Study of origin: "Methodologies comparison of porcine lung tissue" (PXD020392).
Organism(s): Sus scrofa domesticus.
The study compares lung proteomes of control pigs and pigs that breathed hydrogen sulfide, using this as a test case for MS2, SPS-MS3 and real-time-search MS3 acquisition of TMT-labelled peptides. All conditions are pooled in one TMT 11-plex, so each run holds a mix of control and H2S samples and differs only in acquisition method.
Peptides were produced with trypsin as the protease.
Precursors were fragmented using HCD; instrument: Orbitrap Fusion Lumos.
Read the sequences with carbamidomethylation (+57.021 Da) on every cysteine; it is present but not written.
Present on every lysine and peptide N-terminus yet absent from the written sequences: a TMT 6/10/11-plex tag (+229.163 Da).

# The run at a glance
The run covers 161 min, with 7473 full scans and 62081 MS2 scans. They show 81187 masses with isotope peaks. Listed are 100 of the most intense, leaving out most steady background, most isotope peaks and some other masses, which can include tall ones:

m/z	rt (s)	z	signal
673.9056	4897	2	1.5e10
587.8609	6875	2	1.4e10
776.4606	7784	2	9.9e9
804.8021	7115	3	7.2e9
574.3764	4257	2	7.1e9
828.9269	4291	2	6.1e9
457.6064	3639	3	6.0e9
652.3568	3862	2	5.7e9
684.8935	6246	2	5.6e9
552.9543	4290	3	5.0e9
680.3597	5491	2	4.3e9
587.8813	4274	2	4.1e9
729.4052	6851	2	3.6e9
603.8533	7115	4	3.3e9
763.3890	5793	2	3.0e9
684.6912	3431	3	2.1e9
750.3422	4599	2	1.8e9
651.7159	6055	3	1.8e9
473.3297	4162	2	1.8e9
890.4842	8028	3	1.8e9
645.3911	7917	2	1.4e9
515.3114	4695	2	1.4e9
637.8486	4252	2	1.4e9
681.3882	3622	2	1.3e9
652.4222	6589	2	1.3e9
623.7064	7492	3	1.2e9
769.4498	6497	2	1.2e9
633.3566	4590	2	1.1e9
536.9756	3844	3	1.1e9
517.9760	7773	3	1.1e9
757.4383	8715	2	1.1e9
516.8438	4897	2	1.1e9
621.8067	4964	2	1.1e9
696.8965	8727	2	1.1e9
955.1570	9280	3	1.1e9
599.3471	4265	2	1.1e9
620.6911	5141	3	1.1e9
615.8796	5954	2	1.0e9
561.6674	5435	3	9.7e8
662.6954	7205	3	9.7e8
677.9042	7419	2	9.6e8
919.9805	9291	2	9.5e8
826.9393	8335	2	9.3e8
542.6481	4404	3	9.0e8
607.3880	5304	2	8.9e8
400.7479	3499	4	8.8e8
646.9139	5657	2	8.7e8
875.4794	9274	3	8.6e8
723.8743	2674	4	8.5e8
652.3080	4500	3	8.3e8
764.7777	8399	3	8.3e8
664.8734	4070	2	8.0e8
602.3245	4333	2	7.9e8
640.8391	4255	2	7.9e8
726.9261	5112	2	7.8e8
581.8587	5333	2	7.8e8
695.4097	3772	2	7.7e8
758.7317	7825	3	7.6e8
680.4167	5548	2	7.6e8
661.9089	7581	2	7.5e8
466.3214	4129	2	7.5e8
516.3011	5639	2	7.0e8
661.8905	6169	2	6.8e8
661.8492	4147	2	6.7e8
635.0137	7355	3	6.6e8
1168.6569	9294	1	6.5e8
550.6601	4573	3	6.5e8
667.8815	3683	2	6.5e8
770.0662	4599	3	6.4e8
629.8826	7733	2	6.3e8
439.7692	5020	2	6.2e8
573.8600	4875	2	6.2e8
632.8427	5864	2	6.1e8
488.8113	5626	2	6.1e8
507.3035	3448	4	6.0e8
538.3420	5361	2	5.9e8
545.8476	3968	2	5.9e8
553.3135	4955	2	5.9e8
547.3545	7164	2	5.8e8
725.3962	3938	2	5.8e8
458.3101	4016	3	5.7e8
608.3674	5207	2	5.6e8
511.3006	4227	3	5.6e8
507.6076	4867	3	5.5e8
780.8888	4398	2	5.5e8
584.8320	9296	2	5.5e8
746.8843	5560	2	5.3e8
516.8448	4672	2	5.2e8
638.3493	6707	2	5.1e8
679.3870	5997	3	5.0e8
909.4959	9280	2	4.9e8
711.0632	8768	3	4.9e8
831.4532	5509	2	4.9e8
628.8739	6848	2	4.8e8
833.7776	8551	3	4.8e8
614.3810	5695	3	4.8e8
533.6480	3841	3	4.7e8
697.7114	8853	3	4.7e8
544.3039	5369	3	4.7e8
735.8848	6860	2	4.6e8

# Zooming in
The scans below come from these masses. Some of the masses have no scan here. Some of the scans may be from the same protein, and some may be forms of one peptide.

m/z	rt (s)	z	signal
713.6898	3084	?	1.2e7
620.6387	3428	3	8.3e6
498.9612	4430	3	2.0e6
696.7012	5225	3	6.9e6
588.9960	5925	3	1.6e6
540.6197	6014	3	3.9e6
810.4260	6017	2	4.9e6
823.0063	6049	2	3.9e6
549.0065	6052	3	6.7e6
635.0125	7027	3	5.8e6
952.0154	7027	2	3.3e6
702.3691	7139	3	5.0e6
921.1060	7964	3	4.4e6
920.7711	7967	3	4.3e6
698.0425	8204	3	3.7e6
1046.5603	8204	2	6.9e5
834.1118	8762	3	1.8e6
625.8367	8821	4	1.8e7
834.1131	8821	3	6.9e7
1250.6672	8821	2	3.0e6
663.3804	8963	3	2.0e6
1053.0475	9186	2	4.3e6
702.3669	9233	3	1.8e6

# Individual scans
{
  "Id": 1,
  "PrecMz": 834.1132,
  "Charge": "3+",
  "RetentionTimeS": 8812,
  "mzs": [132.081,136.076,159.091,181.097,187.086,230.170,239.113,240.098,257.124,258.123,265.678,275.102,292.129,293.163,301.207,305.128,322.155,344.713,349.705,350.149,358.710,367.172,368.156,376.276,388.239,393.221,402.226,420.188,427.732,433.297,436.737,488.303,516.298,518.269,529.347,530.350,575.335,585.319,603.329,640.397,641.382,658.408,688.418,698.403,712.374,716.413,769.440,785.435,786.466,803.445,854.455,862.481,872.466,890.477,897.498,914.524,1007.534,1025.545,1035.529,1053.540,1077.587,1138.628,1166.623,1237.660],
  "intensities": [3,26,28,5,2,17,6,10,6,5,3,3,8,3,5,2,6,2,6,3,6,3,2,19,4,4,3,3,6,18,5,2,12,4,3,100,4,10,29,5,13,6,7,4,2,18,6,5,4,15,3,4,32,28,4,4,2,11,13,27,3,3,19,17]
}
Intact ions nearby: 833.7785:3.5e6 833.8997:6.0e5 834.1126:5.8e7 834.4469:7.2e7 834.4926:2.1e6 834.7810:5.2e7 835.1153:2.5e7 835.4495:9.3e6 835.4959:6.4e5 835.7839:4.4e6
Candidate: ASQSISSYLAWYQQQPGK
Est. probability: 99%
Explained peaks:
530.350  y3+
872.466  b7-H2O+
603.329  b4+
159.091  Imm-W
890.477  b7+
1053.540  b8+
136.076  Imm-Y
1166.623  b9+
376.276  y1+
716.413  b5+
433.297  y2+
1237.660  b10+
230.170  whole tag
803.445  b6+
1035.529  b8-H2O+
641.382  y4-NH3+
516.298  b3+
1025.545  a8+
585.319  b4-H2O+
292.129  int. YQ
688.418  a5+
257.124  int. QQ
658.408  y4+
769.440  y5-NH3+
322.155  int. WY-CO
785.435  b6-H2O+
258.123  int. AW
640.397  y4-H2O+
301.207  b1+
698.403  b5-H2O+
897.498  y6-NH3+
786.466  y5+
862.481  a7+
914.524  y6+
388.239  b2+
575.335  a4+
265.678  y3++
350.149  int. WY
1077.587  y7+
420.188  int. YQQ
1138.628  a9+
488.303  a3+

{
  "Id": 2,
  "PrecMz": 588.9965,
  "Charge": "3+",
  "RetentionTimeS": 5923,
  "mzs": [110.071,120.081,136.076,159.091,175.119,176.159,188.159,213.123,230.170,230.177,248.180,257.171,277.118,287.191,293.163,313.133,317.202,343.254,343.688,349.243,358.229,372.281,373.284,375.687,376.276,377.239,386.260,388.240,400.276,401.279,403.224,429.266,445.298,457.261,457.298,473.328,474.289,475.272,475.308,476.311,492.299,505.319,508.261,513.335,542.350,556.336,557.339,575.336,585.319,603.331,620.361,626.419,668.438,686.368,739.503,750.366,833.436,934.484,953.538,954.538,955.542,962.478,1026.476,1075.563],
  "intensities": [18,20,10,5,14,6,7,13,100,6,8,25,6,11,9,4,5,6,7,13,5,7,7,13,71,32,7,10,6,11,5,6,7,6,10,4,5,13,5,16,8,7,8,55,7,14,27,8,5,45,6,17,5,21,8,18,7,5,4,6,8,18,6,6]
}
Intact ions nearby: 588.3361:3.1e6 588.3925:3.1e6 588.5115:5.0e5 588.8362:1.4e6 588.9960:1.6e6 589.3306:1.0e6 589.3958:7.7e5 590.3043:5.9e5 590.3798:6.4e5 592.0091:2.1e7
Candidate: SASQM[+15.9949]FELIHK
Est. probability: 99%
Explained peaks:
230.170  whole tag
376.276  y1+
513.335  y2+
603.331  b4+
257.171  y2++
686.368  b5-CH4SO+
120.081  Imm-F
750.366  b5+
962.478  b7-CH4SO+
110.071  Imm-H
626.419  y3+
475.272  b3+
388.240  b2+
739.503  y4+
575.336  a4+
833.436  b6-CH4SO+
1026.476  b7+
457.261  b3-H2O+
1075.563  b8-CH4SO+
585.319  b4-H2O+
317.202  b1+

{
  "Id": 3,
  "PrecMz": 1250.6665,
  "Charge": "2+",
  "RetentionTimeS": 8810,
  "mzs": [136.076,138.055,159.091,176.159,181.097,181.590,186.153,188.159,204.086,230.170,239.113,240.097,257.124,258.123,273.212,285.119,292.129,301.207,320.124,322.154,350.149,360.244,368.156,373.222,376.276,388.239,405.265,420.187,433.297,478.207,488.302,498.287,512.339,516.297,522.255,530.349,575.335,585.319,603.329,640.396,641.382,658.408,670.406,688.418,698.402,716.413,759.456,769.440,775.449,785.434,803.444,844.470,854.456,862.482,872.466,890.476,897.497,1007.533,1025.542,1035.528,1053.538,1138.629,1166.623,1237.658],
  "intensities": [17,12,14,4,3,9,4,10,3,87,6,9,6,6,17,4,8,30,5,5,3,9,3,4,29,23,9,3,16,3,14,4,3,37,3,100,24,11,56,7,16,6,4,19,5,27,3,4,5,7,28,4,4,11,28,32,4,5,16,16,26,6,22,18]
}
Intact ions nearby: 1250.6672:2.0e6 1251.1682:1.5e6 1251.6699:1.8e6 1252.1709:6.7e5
Same neutral mass as scan 1, at another charge and at about the same time. The peaks in common include that scan's b7+, b8+, b9+, b10+, y1+, y2+, y3+ and y4+.
Candidate: ASQSISSYLAWYQQQPGK
Est. probability: 99%
Explained peaks:
530.349  y3+
230.170  whole tag
603.329  b4+
516.297  b3+
890.476  b7+
301.207  b1+
376.276  y1+
803.444  b6+
872.466  b7-H2O+
716.413  b5+
1053.538  b8+
575.335  a4+
388.239  b2+
1166.623  b9+
688.418  a5+
1237.658  b10+
273.212  a1+
136.076  Imm-Y
1035.528  b8-H2O+
433.297  y2+
641.382  y4-NH3+
1025.542  a8+
159.091  Imm-W
488.302  a3+
585.319  b4-H2O+
862.482  a7+
360.244  a2+
292.129  int. YQ
785.434  b6-H2O+
640.396  y4-H2O+
257.124  int. QQ
658.408  y4+
258.123  int. AW
1138.629  a9+
698.402  b5-H2O+
775.449  a6+
322.154  int. WY-CO
897.497  y6-NH3+
498.287  b3-H2O+
769.440  y5-NH3+
350.149  int. WY
420.187  int. YQQ
478.207  int. WYQ
512.339  y3-H2O+

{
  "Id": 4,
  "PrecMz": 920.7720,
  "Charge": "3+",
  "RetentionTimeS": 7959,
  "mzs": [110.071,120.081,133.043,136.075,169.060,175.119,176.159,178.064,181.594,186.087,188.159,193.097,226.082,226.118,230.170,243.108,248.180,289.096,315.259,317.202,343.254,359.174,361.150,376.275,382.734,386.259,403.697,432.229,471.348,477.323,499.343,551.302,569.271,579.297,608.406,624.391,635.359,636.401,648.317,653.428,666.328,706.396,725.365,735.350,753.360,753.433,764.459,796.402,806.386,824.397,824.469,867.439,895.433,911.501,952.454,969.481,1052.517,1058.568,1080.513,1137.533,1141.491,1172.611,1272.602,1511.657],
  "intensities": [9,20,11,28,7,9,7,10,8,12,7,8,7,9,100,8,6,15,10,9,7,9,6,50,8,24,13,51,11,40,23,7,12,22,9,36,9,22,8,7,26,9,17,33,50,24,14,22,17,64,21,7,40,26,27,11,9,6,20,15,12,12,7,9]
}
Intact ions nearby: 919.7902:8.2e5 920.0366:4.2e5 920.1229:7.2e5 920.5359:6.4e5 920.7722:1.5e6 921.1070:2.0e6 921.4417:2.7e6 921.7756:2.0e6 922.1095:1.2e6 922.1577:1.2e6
Candidate: SDFSSAAGQGYCQGGFSAEFTK
Est. probability: 99%
Explained peaks:
230.170  whole tag
824.397  b6+
432.229  b2+
376.275  y1+
753.360  b5+
477.323  y2+
895.433  b7+
624.391  y3+
735.350  b5-H2O+
136.075  Imm-Y
952.454  b8+
666.328  b4+
911.501  y6+
753.433  y4+
579.297  b3+
796.402  a6+
824.469  y5+
1080.513  b9+
120.081  Imm-F
725.365  a5+
806.386  b6-H2O+
1137.533  b10+
289.096  int. CQ
1172.611  y9+
186.087  int. GQ
133.043  Imm-C(cam)
1052.517  a9+
317.202  b1+
243.108  int. GQG
648.317  b4-H2O+
551.302  a3+
867.439  a7+
1058.568  y7+

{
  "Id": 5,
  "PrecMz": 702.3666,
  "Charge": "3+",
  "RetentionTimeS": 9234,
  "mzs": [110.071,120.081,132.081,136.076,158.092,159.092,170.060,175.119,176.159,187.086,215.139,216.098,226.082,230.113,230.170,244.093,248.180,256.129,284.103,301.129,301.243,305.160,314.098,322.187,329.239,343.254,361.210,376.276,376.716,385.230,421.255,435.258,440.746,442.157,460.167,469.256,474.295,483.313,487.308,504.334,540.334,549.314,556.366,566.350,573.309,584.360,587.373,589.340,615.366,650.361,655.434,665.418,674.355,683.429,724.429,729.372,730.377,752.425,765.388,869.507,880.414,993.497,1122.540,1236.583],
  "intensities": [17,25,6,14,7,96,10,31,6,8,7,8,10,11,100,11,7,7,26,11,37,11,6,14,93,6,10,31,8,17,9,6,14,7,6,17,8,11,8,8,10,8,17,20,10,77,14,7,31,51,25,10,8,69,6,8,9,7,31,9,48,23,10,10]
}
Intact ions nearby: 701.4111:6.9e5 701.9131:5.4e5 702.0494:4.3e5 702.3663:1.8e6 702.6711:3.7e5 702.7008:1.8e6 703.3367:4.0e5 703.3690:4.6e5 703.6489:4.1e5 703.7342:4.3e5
Candidate: VPGTVWNEIDDTQVFR
Est. probability: 99%
Explained peaks:
230.170  whole tag
159.092  Imm-W
329.239  b1+
584.360  b4+
683.429  b5+
650.361  y5+
880.414  y7+
301.243  a1+
175.119  y1+
765.388  y6+
120.081  Imm-F
655.434  a5+
993.497  y8+
566.350  b4-H2O+
556.366  a4+
322.187  y2+
483.313  b3+
301.129  int. WN
244.093  int. NE
230.113  int. TQ
305.160  y2-NH3+
665.418  b5-H2O+
1122.540  y9+
226.082  int. NE-H2O
1236.583  y10+
421.255  y3+
869.507  b6+
216.098  int. NE-CO
549.314  y4+
158.092  y1-NH3+
256.129  int. PGT
460.167  int. DDTQ

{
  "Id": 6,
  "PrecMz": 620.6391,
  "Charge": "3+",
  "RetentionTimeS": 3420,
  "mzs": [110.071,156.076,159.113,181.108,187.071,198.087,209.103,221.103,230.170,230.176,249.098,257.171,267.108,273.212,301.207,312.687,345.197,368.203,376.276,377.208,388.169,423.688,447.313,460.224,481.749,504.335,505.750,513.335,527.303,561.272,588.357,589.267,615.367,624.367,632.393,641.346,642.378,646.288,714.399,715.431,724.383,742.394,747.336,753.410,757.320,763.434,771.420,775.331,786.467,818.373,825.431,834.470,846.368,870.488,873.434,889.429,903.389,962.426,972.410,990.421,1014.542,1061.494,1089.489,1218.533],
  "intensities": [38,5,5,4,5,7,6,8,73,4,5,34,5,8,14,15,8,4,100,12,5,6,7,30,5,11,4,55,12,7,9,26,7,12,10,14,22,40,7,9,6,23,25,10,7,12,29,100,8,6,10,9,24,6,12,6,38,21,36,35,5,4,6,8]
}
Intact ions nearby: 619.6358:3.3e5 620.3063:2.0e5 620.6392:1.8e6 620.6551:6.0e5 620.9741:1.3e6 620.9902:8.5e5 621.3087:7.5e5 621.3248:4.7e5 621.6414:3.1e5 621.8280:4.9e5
Candidate: DDEGEAGSVEEHK
Est. probability: 99%
Explained peaks:
376.276  y1+
775.331  b5+
230.170  whole tag
513.335  y2+
646.288  b4+
110.071  Imm-H
903.389  b7+
972.410  b8-H2O+
990.421  b8+
257.171  y2++
460.224  b2+
771.420  y4+
589.267  b3+
747.336  a5+
846.368  b6+
642.378  y3+
962.426  a8+
312.687  y3-H2O++
624.367  y3-H2O+
377.208  y4-H2O++
753.410  y4-H2O+
345.197  b1+
1218.533  b10+
561.272  a3+
757.320  b5-H2O+
870.488  y5+
1089.489  b9+
818.373  a6+
187.071  int. EG
1014.542  y7+
249.098  int. EH-H2O
267.108  int. EH
1061.494  a9+
Further peaks fit a co-eluting peptide: APENTM[+15.9949]HAMQQK, charge 3, m/z 620.65; its peaks: y2+ 504.335, b3+ 527.303, y3+ 632.393, b4+ 641.346, b5+ 742.394, y4+ 763.434, y5+ 834.470, b6+ 889.429

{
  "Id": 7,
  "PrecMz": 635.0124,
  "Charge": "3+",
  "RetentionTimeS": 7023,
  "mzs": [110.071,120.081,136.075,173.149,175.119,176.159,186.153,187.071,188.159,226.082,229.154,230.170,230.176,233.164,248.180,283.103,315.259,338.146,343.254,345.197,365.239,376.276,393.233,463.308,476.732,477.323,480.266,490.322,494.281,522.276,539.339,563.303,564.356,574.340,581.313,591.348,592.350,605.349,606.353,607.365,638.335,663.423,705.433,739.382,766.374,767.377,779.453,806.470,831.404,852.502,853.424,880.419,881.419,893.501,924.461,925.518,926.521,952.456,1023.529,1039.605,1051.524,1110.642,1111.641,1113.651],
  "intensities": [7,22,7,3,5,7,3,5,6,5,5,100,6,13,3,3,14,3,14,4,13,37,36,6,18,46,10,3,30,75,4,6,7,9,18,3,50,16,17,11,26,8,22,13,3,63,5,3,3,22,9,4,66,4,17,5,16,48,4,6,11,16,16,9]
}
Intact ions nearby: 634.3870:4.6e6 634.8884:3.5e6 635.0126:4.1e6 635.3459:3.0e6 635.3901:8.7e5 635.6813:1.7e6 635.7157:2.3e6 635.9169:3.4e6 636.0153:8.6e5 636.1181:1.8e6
Candidate: YSTGENAVFIDTK
Est. probability: 99%
Explained peaks:
230.170  whole tag
881.419  b6+
767.377  b5+
592.350  y3+
952.456  b7+
477.323  y2+
376.276  y1+
393.233  b1+
638.335  b4+
852.502  y5+
705.433  y4+
120.081  Imm-F
581.313  b3+
924.461  a7+
739.382  a5+
365.239  a1+
1051.524  b8+
480.266  b2+
853.424  a6+
574.340  y3-H2O+
136.075  Imm-Y
563.303  b3-H2O+
187.071  int. GE
1023.529  a8+
Further peaks fit a co-eluting peptide: IFDVTSK, charge 2, m/z 634.39; its peaks: y2+ 463.308, b2+ 490.322, y3+ 564.356, b3+ 605.349, y4+ 663.423, y6+ 925.518

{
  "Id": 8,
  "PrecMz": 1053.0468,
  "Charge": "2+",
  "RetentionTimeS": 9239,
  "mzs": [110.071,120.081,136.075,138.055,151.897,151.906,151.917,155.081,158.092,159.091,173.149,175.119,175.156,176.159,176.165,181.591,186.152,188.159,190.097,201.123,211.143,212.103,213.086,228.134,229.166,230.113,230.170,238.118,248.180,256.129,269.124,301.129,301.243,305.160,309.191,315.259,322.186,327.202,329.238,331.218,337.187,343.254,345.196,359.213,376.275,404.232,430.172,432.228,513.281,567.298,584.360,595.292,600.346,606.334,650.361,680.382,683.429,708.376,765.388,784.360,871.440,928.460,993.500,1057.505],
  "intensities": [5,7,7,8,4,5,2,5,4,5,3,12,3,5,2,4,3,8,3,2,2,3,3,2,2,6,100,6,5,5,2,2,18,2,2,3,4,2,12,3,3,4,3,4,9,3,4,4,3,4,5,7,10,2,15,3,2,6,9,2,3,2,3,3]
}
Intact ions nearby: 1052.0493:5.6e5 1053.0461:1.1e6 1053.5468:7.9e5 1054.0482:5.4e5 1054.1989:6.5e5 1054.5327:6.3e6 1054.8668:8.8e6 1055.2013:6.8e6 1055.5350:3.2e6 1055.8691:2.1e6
The same neutral mass as scan 5, at another charge and at about the same time. Shared peaks include scan 5's b1+, b4+, b5+, y1+, y2+, y5+, y6+ and y8+.
Candidate: VPGTVWNEIDDTQVFR
Est. probability: 99%
Explained peaks:
230.170  whole tag
301.243  a1+
650.361  y5+
329.238  b1+
175.119  y1+
765.388  y6+
120.081  Imm-F
238.118  int. PGT-H2O
159.091  Imm-W
256.129  int. PGT
584.360  b4+
158.092  y1-NH3+
430.172  int. WNE
322.186  y2+
993.500  y8+
404.232  y3-NH3+
305.160  y2-NH3+
683.429  b5+

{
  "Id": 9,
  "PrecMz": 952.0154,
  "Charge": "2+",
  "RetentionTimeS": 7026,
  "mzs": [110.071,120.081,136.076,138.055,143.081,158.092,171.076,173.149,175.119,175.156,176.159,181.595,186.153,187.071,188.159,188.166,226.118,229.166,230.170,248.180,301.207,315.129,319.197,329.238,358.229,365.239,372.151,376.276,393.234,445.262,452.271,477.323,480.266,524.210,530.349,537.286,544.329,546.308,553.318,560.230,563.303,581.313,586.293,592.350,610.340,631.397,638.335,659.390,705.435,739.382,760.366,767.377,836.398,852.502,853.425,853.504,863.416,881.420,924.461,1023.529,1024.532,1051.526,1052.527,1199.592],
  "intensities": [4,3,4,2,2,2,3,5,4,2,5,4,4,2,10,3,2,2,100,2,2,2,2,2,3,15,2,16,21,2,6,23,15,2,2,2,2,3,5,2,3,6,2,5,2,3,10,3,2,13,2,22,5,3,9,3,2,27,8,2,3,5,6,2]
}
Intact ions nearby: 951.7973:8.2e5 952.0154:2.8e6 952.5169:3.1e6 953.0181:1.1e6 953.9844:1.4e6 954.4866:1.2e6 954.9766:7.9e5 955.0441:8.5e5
Same neutral mass as scan 7, at another charge and at about the same time. Shared peaks include that scan's b5+, b6+, b8+, y1+, y2+, y3+, y4+ and y5+.
Candidate: YSTGENAVFIDTK
Est. probability: 99%
Explained peaks:
230.170  whole tag
881.420  b6+
477.323  y2+
767.377  b5+
393.234  b1+
376.276  y1+
480.266  b2+
365.239  a1+
739.382  a5+
638.335  b4+
853.425  a6+
581.313  b3+
452.271  a2+
592.350  y3+
553.318  a3+
1051.526  b8+
136.076  Imm-Y
120.081  Imm-F
563.303  b3-H2O+
852.502  y5+
610.340  a4+
705.435  y4+
863.416  b6-H2O+
187.071  int. GE
372.151  int. GENA
1023.529  a8+
315.129  int. ENA

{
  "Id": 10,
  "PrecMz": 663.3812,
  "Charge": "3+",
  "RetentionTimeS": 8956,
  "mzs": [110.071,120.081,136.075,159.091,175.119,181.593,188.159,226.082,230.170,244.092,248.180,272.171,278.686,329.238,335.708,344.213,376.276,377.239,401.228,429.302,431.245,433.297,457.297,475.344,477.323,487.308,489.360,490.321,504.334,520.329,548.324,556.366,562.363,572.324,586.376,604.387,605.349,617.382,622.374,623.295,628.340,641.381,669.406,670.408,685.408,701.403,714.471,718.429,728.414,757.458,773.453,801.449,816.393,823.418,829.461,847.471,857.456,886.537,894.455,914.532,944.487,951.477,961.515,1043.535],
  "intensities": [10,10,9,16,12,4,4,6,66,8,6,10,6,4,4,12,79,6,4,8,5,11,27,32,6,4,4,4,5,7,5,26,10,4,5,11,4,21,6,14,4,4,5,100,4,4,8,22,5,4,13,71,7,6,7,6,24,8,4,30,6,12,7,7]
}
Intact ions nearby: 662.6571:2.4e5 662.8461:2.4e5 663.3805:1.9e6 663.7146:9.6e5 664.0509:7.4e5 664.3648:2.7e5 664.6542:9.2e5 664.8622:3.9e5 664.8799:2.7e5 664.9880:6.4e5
Candidate: NIVNMLINENEVK
Est. probability: 99%
Explained peaks:
670.408  b4+
376.276  y1+
801.449  b5+
230.170  whole tag
475.344  y2+
914.532  b6+
457.297  b2+
556.366  b3+
718.429  y4+
773.453  a5+
344.213  b1+
604.387  y3+
429.302  a2+
244.092  int. NE
886.537  a6+
961.515  y6+
829.461  y5-H2O+
847.471  y5+
944.487  y6-NH3+
226.082  int. NE-H2O
586.376  y3-H2O+
701.403  y4-NH3+

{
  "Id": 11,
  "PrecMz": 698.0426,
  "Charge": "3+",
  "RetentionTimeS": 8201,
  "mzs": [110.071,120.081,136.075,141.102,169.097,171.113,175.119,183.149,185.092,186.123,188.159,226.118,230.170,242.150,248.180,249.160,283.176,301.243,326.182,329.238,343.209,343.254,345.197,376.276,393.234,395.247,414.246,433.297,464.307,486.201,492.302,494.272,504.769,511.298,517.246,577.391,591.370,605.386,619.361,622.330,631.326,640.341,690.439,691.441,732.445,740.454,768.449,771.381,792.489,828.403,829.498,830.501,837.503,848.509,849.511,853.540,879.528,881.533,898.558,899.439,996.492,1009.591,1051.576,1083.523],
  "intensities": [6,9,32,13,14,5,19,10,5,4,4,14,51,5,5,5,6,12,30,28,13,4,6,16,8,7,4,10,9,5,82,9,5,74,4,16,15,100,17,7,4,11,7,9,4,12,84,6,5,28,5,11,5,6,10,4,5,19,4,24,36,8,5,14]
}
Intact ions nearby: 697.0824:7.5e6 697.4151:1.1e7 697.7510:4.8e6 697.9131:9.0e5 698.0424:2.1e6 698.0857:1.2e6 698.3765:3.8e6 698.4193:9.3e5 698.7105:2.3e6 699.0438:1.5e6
Candidate: VYIYLQSPAGMEPAPAR
Est. probability: 99%
Explained peaks:
605.386  b3+
768.449  b4+
492.302  b2+
511.298  y5+
230.170  whole tag
996.492  y10+
136.075  Imm-Y
326.182  y3-NH3+
828.403  y8+
329.238  b1+
899.439  y9+
881.533  b5+
175.119  y1+
577.391  a3+
226.118  int. PAG
1083.523  y11+
169.097  int. PA
343.209  y3+
141.102  int. PA-CO
740.454  a4+
301.243  a1+
640.341  y6+
464.307  a2+
494.272  y5-NH3+
1009.591  b6+
622.330  y6-H2O+
771.381  y7+
486.201  int. PAGME
242.150  int. LQ
185.092  int. SP
414.246  y4+
853.540  a5+
Further peaks fit a co-eluting peptide: YVVVTGITPTPLGEGK, charge 3, m/z 697.08; its peaks: y1+ 376.276, y2+ 433.297, b3+ 591.370, y4+ 619.361, b4+ 690.439, y5+ 732.445, y6+ 829.498, b6+ 848.509

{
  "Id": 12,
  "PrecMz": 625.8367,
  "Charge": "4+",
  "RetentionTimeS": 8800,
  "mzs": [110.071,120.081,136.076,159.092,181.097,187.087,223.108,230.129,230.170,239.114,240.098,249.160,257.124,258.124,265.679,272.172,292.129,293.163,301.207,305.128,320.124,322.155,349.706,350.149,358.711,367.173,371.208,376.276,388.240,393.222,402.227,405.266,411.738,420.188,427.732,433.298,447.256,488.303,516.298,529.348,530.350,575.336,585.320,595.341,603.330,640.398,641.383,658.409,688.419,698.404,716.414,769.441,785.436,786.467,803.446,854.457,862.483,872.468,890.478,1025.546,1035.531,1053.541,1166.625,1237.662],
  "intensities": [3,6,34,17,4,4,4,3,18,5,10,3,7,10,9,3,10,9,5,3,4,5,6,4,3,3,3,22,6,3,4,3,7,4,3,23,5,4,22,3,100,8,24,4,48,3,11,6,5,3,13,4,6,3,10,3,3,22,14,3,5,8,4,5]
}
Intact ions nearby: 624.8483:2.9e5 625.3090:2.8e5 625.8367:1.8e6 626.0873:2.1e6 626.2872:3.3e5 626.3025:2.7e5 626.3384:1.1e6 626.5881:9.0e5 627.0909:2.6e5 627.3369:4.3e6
Same neutral mass as scan 1, at another charge and at about the same time. Shared peaks include scan 1's b9+, b10+, y1+, y2+, y3+, y3++, y4+ and y5+.
Candidate: ASQSISSYLAWYQQQPGK
Est. probability: 99%
Explained peaks:
530.350  y3+
603.330  b4+
136.076  Imm-Y
585.320  b4-H2O+
433.298  y2+
376.276  y1+
872.468  b7-H2O+
516.298  b3+
230.170  whole tag
159.092  Imm-W
890.478  b7+
716.414  b5+
641.383  y4-NH3+
258.124  int. AW
292.129  int. YQ
803.446  b6+
265.679  y3++
575.336  a4+
1053.541  b8+
257.124  int. QQ
388.240  b2+
785.436  b6-H2O+
658.409  y4+
322.155  int. WY-CO
301.207  b1+
688.419  a5+
1035.531  b8-H2O+
1237.662  b10+
769.441  y5-NH3+
488.303  a3+
420.188  int. YQQ
350.149  int. WY
1166.625  b9+
640.398  y4-H2O+
786.467  y5+
862.483  a7+
1025.546  a8+
698.404  b5-H2O+
230.129  int. AW-CO
371.208  int. LAW

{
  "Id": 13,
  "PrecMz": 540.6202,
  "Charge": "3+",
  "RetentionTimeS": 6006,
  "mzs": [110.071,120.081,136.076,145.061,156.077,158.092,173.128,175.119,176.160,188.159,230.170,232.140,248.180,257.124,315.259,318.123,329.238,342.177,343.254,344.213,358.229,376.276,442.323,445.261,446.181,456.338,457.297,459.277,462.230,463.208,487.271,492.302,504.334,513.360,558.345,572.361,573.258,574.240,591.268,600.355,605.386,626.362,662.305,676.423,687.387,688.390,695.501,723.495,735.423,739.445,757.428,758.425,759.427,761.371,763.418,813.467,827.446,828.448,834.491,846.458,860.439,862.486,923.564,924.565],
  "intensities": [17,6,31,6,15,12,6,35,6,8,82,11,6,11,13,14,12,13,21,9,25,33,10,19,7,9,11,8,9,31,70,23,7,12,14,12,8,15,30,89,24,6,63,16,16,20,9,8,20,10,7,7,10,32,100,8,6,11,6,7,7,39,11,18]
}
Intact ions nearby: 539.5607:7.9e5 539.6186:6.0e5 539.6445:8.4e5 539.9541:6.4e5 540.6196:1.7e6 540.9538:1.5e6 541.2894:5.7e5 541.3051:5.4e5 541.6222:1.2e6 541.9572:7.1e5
Candidate: QSLEASLAETEGR
Est. probability: 99%
Explained peaks:
230.170  whole tag
662.305  y6+
175.119  y1+
591.268  y5+
358.229  b1+
445.261  b2+
687.387  b4+
558.345  b3+
158.092  y1-NH3+
232.140  y2+
462.230  y4+
573.258  y5-H2O+
758.425  b5+
827.446  b6-H2O+

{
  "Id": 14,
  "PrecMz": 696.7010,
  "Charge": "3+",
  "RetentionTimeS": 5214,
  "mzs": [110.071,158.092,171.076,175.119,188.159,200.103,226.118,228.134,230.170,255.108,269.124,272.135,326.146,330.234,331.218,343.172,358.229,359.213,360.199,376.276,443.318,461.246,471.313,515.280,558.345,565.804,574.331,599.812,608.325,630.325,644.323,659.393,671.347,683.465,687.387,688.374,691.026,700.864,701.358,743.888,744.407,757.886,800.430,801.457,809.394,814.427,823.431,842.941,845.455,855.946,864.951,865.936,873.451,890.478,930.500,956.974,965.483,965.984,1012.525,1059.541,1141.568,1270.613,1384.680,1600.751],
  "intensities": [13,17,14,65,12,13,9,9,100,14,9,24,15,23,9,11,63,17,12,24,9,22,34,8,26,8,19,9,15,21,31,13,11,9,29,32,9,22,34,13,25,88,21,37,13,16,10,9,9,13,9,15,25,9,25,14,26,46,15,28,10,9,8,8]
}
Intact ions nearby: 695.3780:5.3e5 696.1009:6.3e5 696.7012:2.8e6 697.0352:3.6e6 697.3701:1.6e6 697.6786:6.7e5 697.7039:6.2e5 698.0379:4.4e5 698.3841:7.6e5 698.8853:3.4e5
Candidate: QISEGEREELNLTANR
Est. probability: 99%
Explained peaks:
230.170  whole tag
757.886  b11++
175.119  y1+
358.229  b1+
801.457  y7+
701.358  y12++
471.313  b2+
688.374  y6+
644.323  b9++
687.387  b4+
1059.541  y9+
558.345  b3+
873.451  b6+
930.500  y8+
744.407  b5+
272.135  y2-NH3+
330.234  a1+
700.864  b10++
461.246  y4+
574.331  y5+
158.092  y1-NH3+
814.427  b12++
608.325  y10++
1012.525  b7-NH3+
865.936  y15++
855.946  b13-H2O++
659.393  a4+
809.394  y14++
360.199  y3+
671.347  y6-NH3+
343.172  y3-NH3+
1141.568  b8-NH3+
228.134  int. LN
845.455  a6+
864.951  b13++
1270.613  b9-NH3+
443.318  a2+
599.812  y10-NH3++
691.026  p-NH3+++
1600.751  y14-NH3+
1384.680  y12-NH3+
515.280  b7++

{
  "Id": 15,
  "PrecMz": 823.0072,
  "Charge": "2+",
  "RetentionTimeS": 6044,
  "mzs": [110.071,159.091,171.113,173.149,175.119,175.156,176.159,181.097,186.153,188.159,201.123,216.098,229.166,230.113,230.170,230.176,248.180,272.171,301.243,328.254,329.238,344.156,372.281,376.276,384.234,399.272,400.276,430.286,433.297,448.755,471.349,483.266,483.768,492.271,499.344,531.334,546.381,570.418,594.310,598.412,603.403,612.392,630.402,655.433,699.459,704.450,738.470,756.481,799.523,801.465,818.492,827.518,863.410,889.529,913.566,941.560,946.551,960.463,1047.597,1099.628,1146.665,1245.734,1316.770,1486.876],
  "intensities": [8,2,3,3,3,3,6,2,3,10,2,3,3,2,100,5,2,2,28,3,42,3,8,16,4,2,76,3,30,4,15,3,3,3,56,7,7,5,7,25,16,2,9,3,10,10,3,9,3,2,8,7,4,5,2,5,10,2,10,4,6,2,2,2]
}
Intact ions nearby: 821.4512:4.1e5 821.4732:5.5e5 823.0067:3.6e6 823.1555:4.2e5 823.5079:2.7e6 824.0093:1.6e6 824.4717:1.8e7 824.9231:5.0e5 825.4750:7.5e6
Candidate: VAVVTGANTGIGK
Est. probability: 99%
Explained peaks:
230.170  whole tag
400.276  b2+
499.344  b3+
329.238  b1+
433.297  y2+
301.243  a1+
598.412  b4+
376.276  y1+
603.403  y4+
471.349  a3+
1047.597  y9+
704.450  y5+
699.459  b5+
946.551  y8+
756.481  b6+
372.281  a2+
818.492  y6+
546.381  y3+
827.518  b7+
1146.665  y10+
570.418  a4+
941.560  b8+
889.529  y7+
1099.628  b10+
171.113  int. AV
738.470  b6-H2O+
344.156  int. TGAN
216.098  int. NT
799.523  a7+
801.465  y6-NH3+
230.113  int. TGA
1316.770  y12+
201.123  int. VT
913.566  a8+
1245.734  y11+

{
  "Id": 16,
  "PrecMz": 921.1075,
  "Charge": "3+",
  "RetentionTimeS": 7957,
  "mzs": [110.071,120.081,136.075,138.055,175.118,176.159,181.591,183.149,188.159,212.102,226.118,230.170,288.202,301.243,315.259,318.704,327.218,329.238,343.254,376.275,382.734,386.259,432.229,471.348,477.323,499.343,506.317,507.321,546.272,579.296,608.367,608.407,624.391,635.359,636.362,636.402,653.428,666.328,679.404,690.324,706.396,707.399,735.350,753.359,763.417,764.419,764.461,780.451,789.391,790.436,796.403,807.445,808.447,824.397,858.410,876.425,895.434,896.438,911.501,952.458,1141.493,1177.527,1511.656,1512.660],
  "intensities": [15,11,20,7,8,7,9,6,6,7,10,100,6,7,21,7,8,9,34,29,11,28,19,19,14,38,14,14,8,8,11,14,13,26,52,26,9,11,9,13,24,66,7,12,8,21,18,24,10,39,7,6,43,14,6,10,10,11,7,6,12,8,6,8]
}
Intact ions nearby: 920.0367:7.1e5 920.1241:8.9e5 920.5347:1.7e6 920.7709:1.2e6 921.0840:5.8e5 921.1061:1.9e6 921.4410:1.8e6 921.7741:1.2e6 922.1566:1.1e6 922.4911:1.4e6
Candidate: SDFSSAAGQGYCQGGFSAEFTK with an M+1 precursor
Est. probability: 99%
Explained peaks:
230.170  whole tag
808.447  y5-NH3+ isotope
376.275  y1+
136.075  Imm-Y
432.229  b2+
477.323  y2+
824.397  b6+
624.391  y3+
753.359  b5+
896.438  b7+ isotope
120.081  Imm-F
666.328  b4+
895.434  b7+
579.296  b3+
911.501  y6+
796.403  a6+
735.350  b5-H2O+
807.445  y5-NH3+
952.458  b8+

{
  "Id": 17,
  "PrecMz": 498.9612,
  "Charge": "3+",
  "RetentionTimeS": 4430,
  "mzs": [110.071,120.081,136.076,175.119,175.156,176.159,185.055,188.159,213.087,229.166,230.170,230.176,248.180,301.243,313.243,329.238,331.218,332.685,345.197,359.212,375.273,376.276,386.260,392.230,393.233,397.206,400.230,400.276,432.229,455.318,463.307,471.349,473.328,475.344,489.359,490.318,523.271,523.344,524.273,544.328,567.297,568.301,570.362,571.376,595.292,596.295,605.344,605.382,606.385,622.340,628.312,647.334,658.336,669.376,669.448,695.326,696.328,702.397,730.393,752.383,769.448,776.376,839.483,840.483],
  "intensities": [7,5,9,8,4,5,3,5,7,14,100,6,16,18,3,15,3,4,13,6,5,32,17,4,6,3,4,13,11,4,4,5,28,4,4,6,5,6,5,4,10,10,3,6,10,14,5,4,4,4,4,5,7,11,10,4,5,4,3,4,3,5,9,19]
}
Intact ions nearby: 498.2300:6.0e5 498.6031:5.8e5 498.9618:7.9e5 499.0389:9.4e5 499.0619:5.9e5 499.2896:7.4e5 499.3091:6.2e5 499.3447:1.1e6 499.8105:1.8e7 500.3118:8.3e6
Candidate: YRDEVNLK
Est. probability: 90%
Explained peaks:
230.170  whole tag
376.276  y1+
136.076  Imm-Y
393.233  b1+
647.334  b3-NH3+
776.376  b4-NH3+
471.349  y2-H2O+
332.685  b3++
489.359  y2+
397.206  b4++

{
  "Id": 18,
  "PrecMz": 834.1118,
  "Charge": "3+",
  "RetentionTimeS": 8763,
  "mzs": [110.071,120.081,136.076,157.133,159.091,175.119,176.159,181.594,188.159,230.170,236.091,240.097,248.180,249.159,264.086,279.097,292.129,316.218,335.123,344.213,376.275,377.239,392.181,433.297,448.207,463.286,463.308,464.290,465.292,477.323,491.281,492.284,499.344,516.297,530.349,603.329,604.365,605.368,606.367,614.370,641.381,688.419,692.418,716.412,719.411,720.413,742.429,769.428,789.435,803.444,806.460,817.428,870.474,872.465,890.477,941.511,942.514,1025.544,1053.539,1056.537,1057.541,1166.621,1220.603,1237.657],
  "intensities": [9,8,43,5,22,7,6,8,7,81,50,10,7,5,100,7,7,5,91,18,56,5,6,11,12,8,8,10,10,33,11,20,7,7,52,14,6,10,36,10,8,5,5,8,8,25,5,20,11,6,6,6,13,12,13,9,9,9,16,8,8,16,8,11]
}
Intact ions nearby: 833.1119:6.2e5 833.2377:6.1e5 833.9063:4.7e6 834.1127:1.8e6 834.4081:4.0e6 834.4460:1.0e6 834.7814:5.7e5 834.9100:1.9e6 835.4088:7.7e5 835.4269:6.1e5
Same neutral mass as scan 12, at another charge. The peaks in common include that scan's b6+, b7+, b8+, b9+, b10+, y1+, y2+ and y3+.
Candidate: ASQSISSYLAWYQQQPGK
Est. probability: 99%
Explained peaks:
230.170  whole tag
376.275  y1+
530.349  y3+
136.076  Imm-Y
159.091  Imm-W
1053.539  b8+
1166.621  b9+
603.329  b4+
890.477  b7+
872.465  b7-H2O+
433.297  y2+
1237.657  b10+
1025.544  a8+
716.412  b5+
641.381  y4-NH3+
516.297  b3+
803.444  b6+
688.419  a5+

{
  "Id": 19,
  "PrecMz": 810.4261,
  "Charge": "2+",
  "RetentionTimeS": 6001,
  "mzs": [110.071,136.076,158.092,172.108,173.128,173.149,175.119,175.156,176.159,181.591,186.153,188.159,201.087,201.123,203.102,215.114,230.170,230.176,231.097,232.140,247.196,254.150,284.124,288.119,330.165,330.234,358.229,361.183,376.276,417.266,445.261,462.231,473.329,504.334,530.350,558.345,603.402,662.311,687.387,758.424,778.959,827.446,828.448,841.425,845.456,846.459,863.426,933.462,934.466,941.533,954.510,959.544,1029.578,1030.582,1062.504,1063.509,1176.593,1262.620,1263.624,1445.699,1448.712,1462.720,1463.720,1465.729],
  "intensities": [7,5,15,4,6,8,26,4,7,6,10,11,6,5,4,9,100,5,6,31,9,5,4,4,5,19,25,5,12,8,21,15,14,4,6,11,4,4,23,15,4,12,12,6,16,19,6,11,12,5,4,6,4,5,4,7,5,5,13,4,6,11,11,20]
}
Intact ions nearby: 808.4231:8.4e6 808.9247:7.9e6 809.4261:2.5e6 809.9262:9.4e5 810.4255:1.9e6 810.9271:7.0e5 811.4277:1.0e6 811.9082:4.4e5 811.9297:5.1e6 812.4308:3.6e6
Same neutral mass as scan 13, at another charge and at about the same time. Shared peaks include that scan's b2+, b3+, b4+, b5+, y1+, y2+, y4+ and y6+.
Candidate: QSLEASLAETEGR
Est. probability: 99%
Explained peaks:
230.170  whole tag
232.140  y2+
175.119  y1+
358.229  b1+
687.387  b4+
445.261  b2+
330.234  a1+
845.456  b6+
462.231  y4+
158.092  y1-NH3+
758.424  b5+
934.466  y9+ isotope
828.448  b6-H2O+ isotope
827.446  b6-H2O+
558.345  b3+
933.462  y9+
215.114  y2-NH3+
417.266  a2+
173.128  int. SL-CO
201.087  int. EA
530.350  a3+
231.097  int. ET
1262.620  y12+
201.123  int. SL
330.165  int. SLE
1030.582  b8+ isotope
361.183  y3+
1029.578  b8+
1062.504  y10+
662.311  y6+
288.119  int. EAS
203.102  int. ET-CO

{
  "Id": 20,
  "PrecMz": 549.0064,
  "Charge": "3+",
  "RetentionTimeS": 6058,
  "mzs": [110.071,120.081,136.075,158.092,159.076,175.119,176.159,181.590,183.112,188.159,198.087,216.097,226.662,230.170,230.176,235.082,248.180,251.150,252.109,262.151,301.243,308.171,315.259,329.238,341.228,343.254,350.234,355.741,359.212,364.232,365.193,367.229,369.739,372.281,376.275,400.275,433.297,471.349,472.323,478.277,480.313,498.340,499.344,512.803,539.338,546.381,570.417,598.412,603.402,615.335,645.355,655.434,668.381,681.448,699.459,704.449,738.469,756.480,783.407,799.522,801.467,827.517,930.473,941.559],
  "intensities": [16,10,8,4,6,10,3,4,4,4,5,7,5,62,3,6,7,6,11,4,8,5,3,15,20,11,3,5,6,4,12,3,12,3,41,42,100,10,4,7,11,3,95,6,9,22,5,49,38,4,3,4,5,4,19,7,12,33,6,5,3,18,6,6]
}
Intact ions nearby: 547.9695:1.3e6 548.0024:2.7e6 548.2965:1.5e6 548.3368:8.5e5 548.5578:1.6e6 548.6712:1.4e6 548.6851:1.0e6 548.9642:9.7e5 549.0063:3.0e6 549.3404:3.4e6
Same neutral mass as scan 15, at another charge and at about the same time. The peaks in common include scan 15's b6+, b7+, b8+, y1+, y2+, y3+, y4+ and y5+.
Candidate: VAVVTGANTGIGK
Est. probability: 99%
Explained peaks:
433.297  y2+
499.344  b3+
230.170  whole tag
598.412  b4+
400.275  b2+
376.275  y1+
603.402  y4+
756.480  b6+
546.381  y3+
699.459  b5+
827.517  b7+
329.238  b1+
738.469  b6-H2O+
471.349  a3+
301.243  a1+
216.097  int. NT
704.449  y5+
941.559  b8+
159.076  int. TG
799.522  a7+
198.087  int. NT-H2O
570.417  a4+
681.448  b5-H2O+
801.467  y6-NH3+
372.281  a2+

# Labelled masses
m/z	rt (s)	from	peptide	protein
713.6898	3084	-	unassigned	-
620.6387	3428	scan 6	DDEGEAGSVEEHK	Oxysterol-binding protein (A0A481BHZ3)
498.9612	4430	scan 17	YRDEVNLK	Disheveled-associated activator of morphogenesis 2 (A0A8D0XL11)
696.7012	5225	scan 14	QISEGEREELNLTANR	BAG2
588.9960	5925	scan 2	SASQM[+15.9949]FELIHK	Disheveled-associated activator of morphogenesis 2 (A0A8D0XL11)
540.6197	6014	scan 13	QSLEASLAETEGR	KRT10 of Homo sapiens (or a close relative), a contaminant
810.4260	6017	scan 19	QSLEASLAETEGR	KRT10 of Homo sapiens (or a close relative), a contaminant
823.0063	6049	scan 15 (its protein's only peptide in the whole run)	VAVVTGANTGIGK	Retinol dehydrogenase 11 (A0A8D0QUL1) (rests on one peptide)
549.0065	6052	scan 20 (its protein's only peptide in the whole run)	VAVVTGANTGIGK	Retinol dehydrogenase 11 (A0A8D0QUL1) (rests on one peptide)
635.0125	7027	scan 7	YSTGENAVFIDTK	Oxysterol-binding protein (A0A481BHZ3)
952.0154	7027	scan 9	YSTGENAVFIDTK	Oxysterol-binding protein (A0A481BHZ3)
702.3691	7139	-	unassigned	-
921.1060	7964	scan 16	SDFSSAAGQGYCQGGFSAEFTK with an M+1 precursor	Integrin alpha-5 (A0A481ARM8)
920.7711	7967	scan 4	SDFSSAAGQGYCQGGFSAEFTK	Integrin alpha-5 (A0A481ARM8)
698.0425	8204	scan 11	VYIYLQSPAGMEPAPAR	Integrin alpha-5 (A0A481ARM8)
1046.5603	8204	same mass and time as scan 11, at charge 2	VYIYLQSPAGMEPAPAR	Integrin alpha-5 (A0A481ARM8)
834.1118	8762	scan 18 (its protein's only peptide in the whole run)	ASQSISSYLAWYQQQPGK	Ig-like domain-containing protein (A0A287AA42) (rests on one peptide)
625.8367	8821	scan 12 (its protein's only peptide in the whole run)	ASQSISSYLAWYQQQPGK	Ig-like domain-containing protein (A0A287AA42) (rests on one peptide)
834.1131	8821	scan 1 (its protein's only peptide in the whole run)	ASQSISSYLAWYQQQPGK	Ig-like domain-containing protein (A0A287AA42) (rests on one peptide)
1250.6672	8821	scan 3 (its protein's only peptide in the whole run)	ASQSISSYLAWYQQQPGK	Ig-like domain-containing protein (A0A287AA42) (rests on one peptide)
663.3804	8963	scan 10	NIVNMLINENEVK	Disheveled-associated activator of morphogenesis 2 (A0A8D0XL11)
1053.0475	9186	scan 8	VPGTVWNEIDDTQVFR	Disheveled-associated activator of morphogenesis 2 (A0A8D0XL11)
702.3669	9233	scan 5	VPGTVWNEIDDTQVFR	Disheveled-associated activator of morphogenesis 2 (A0A8D0XL11)

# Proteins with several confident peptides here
- Scans 2, 5, 8, 10 and 17: 4 peptides of Disheveled-associated activator of morphogenesis 2 (A0A8D0XL11). These scans cover residues 232-239, 320-330, 395-407 and 633-648 of its 1082 residues.
- Scans 4, 11 and 16: 2 peptides of Integrin alpha-5 (A0A481ARM8). These scans cover residues 249-270 and 420-436 of its 1106 residues.
- Scans 6, 7 and 9: 2 peptides of Oxysterol-binding protein (A0A481BHZ3). These scans cover residues 383-395 and 656-668 of its 759 residues.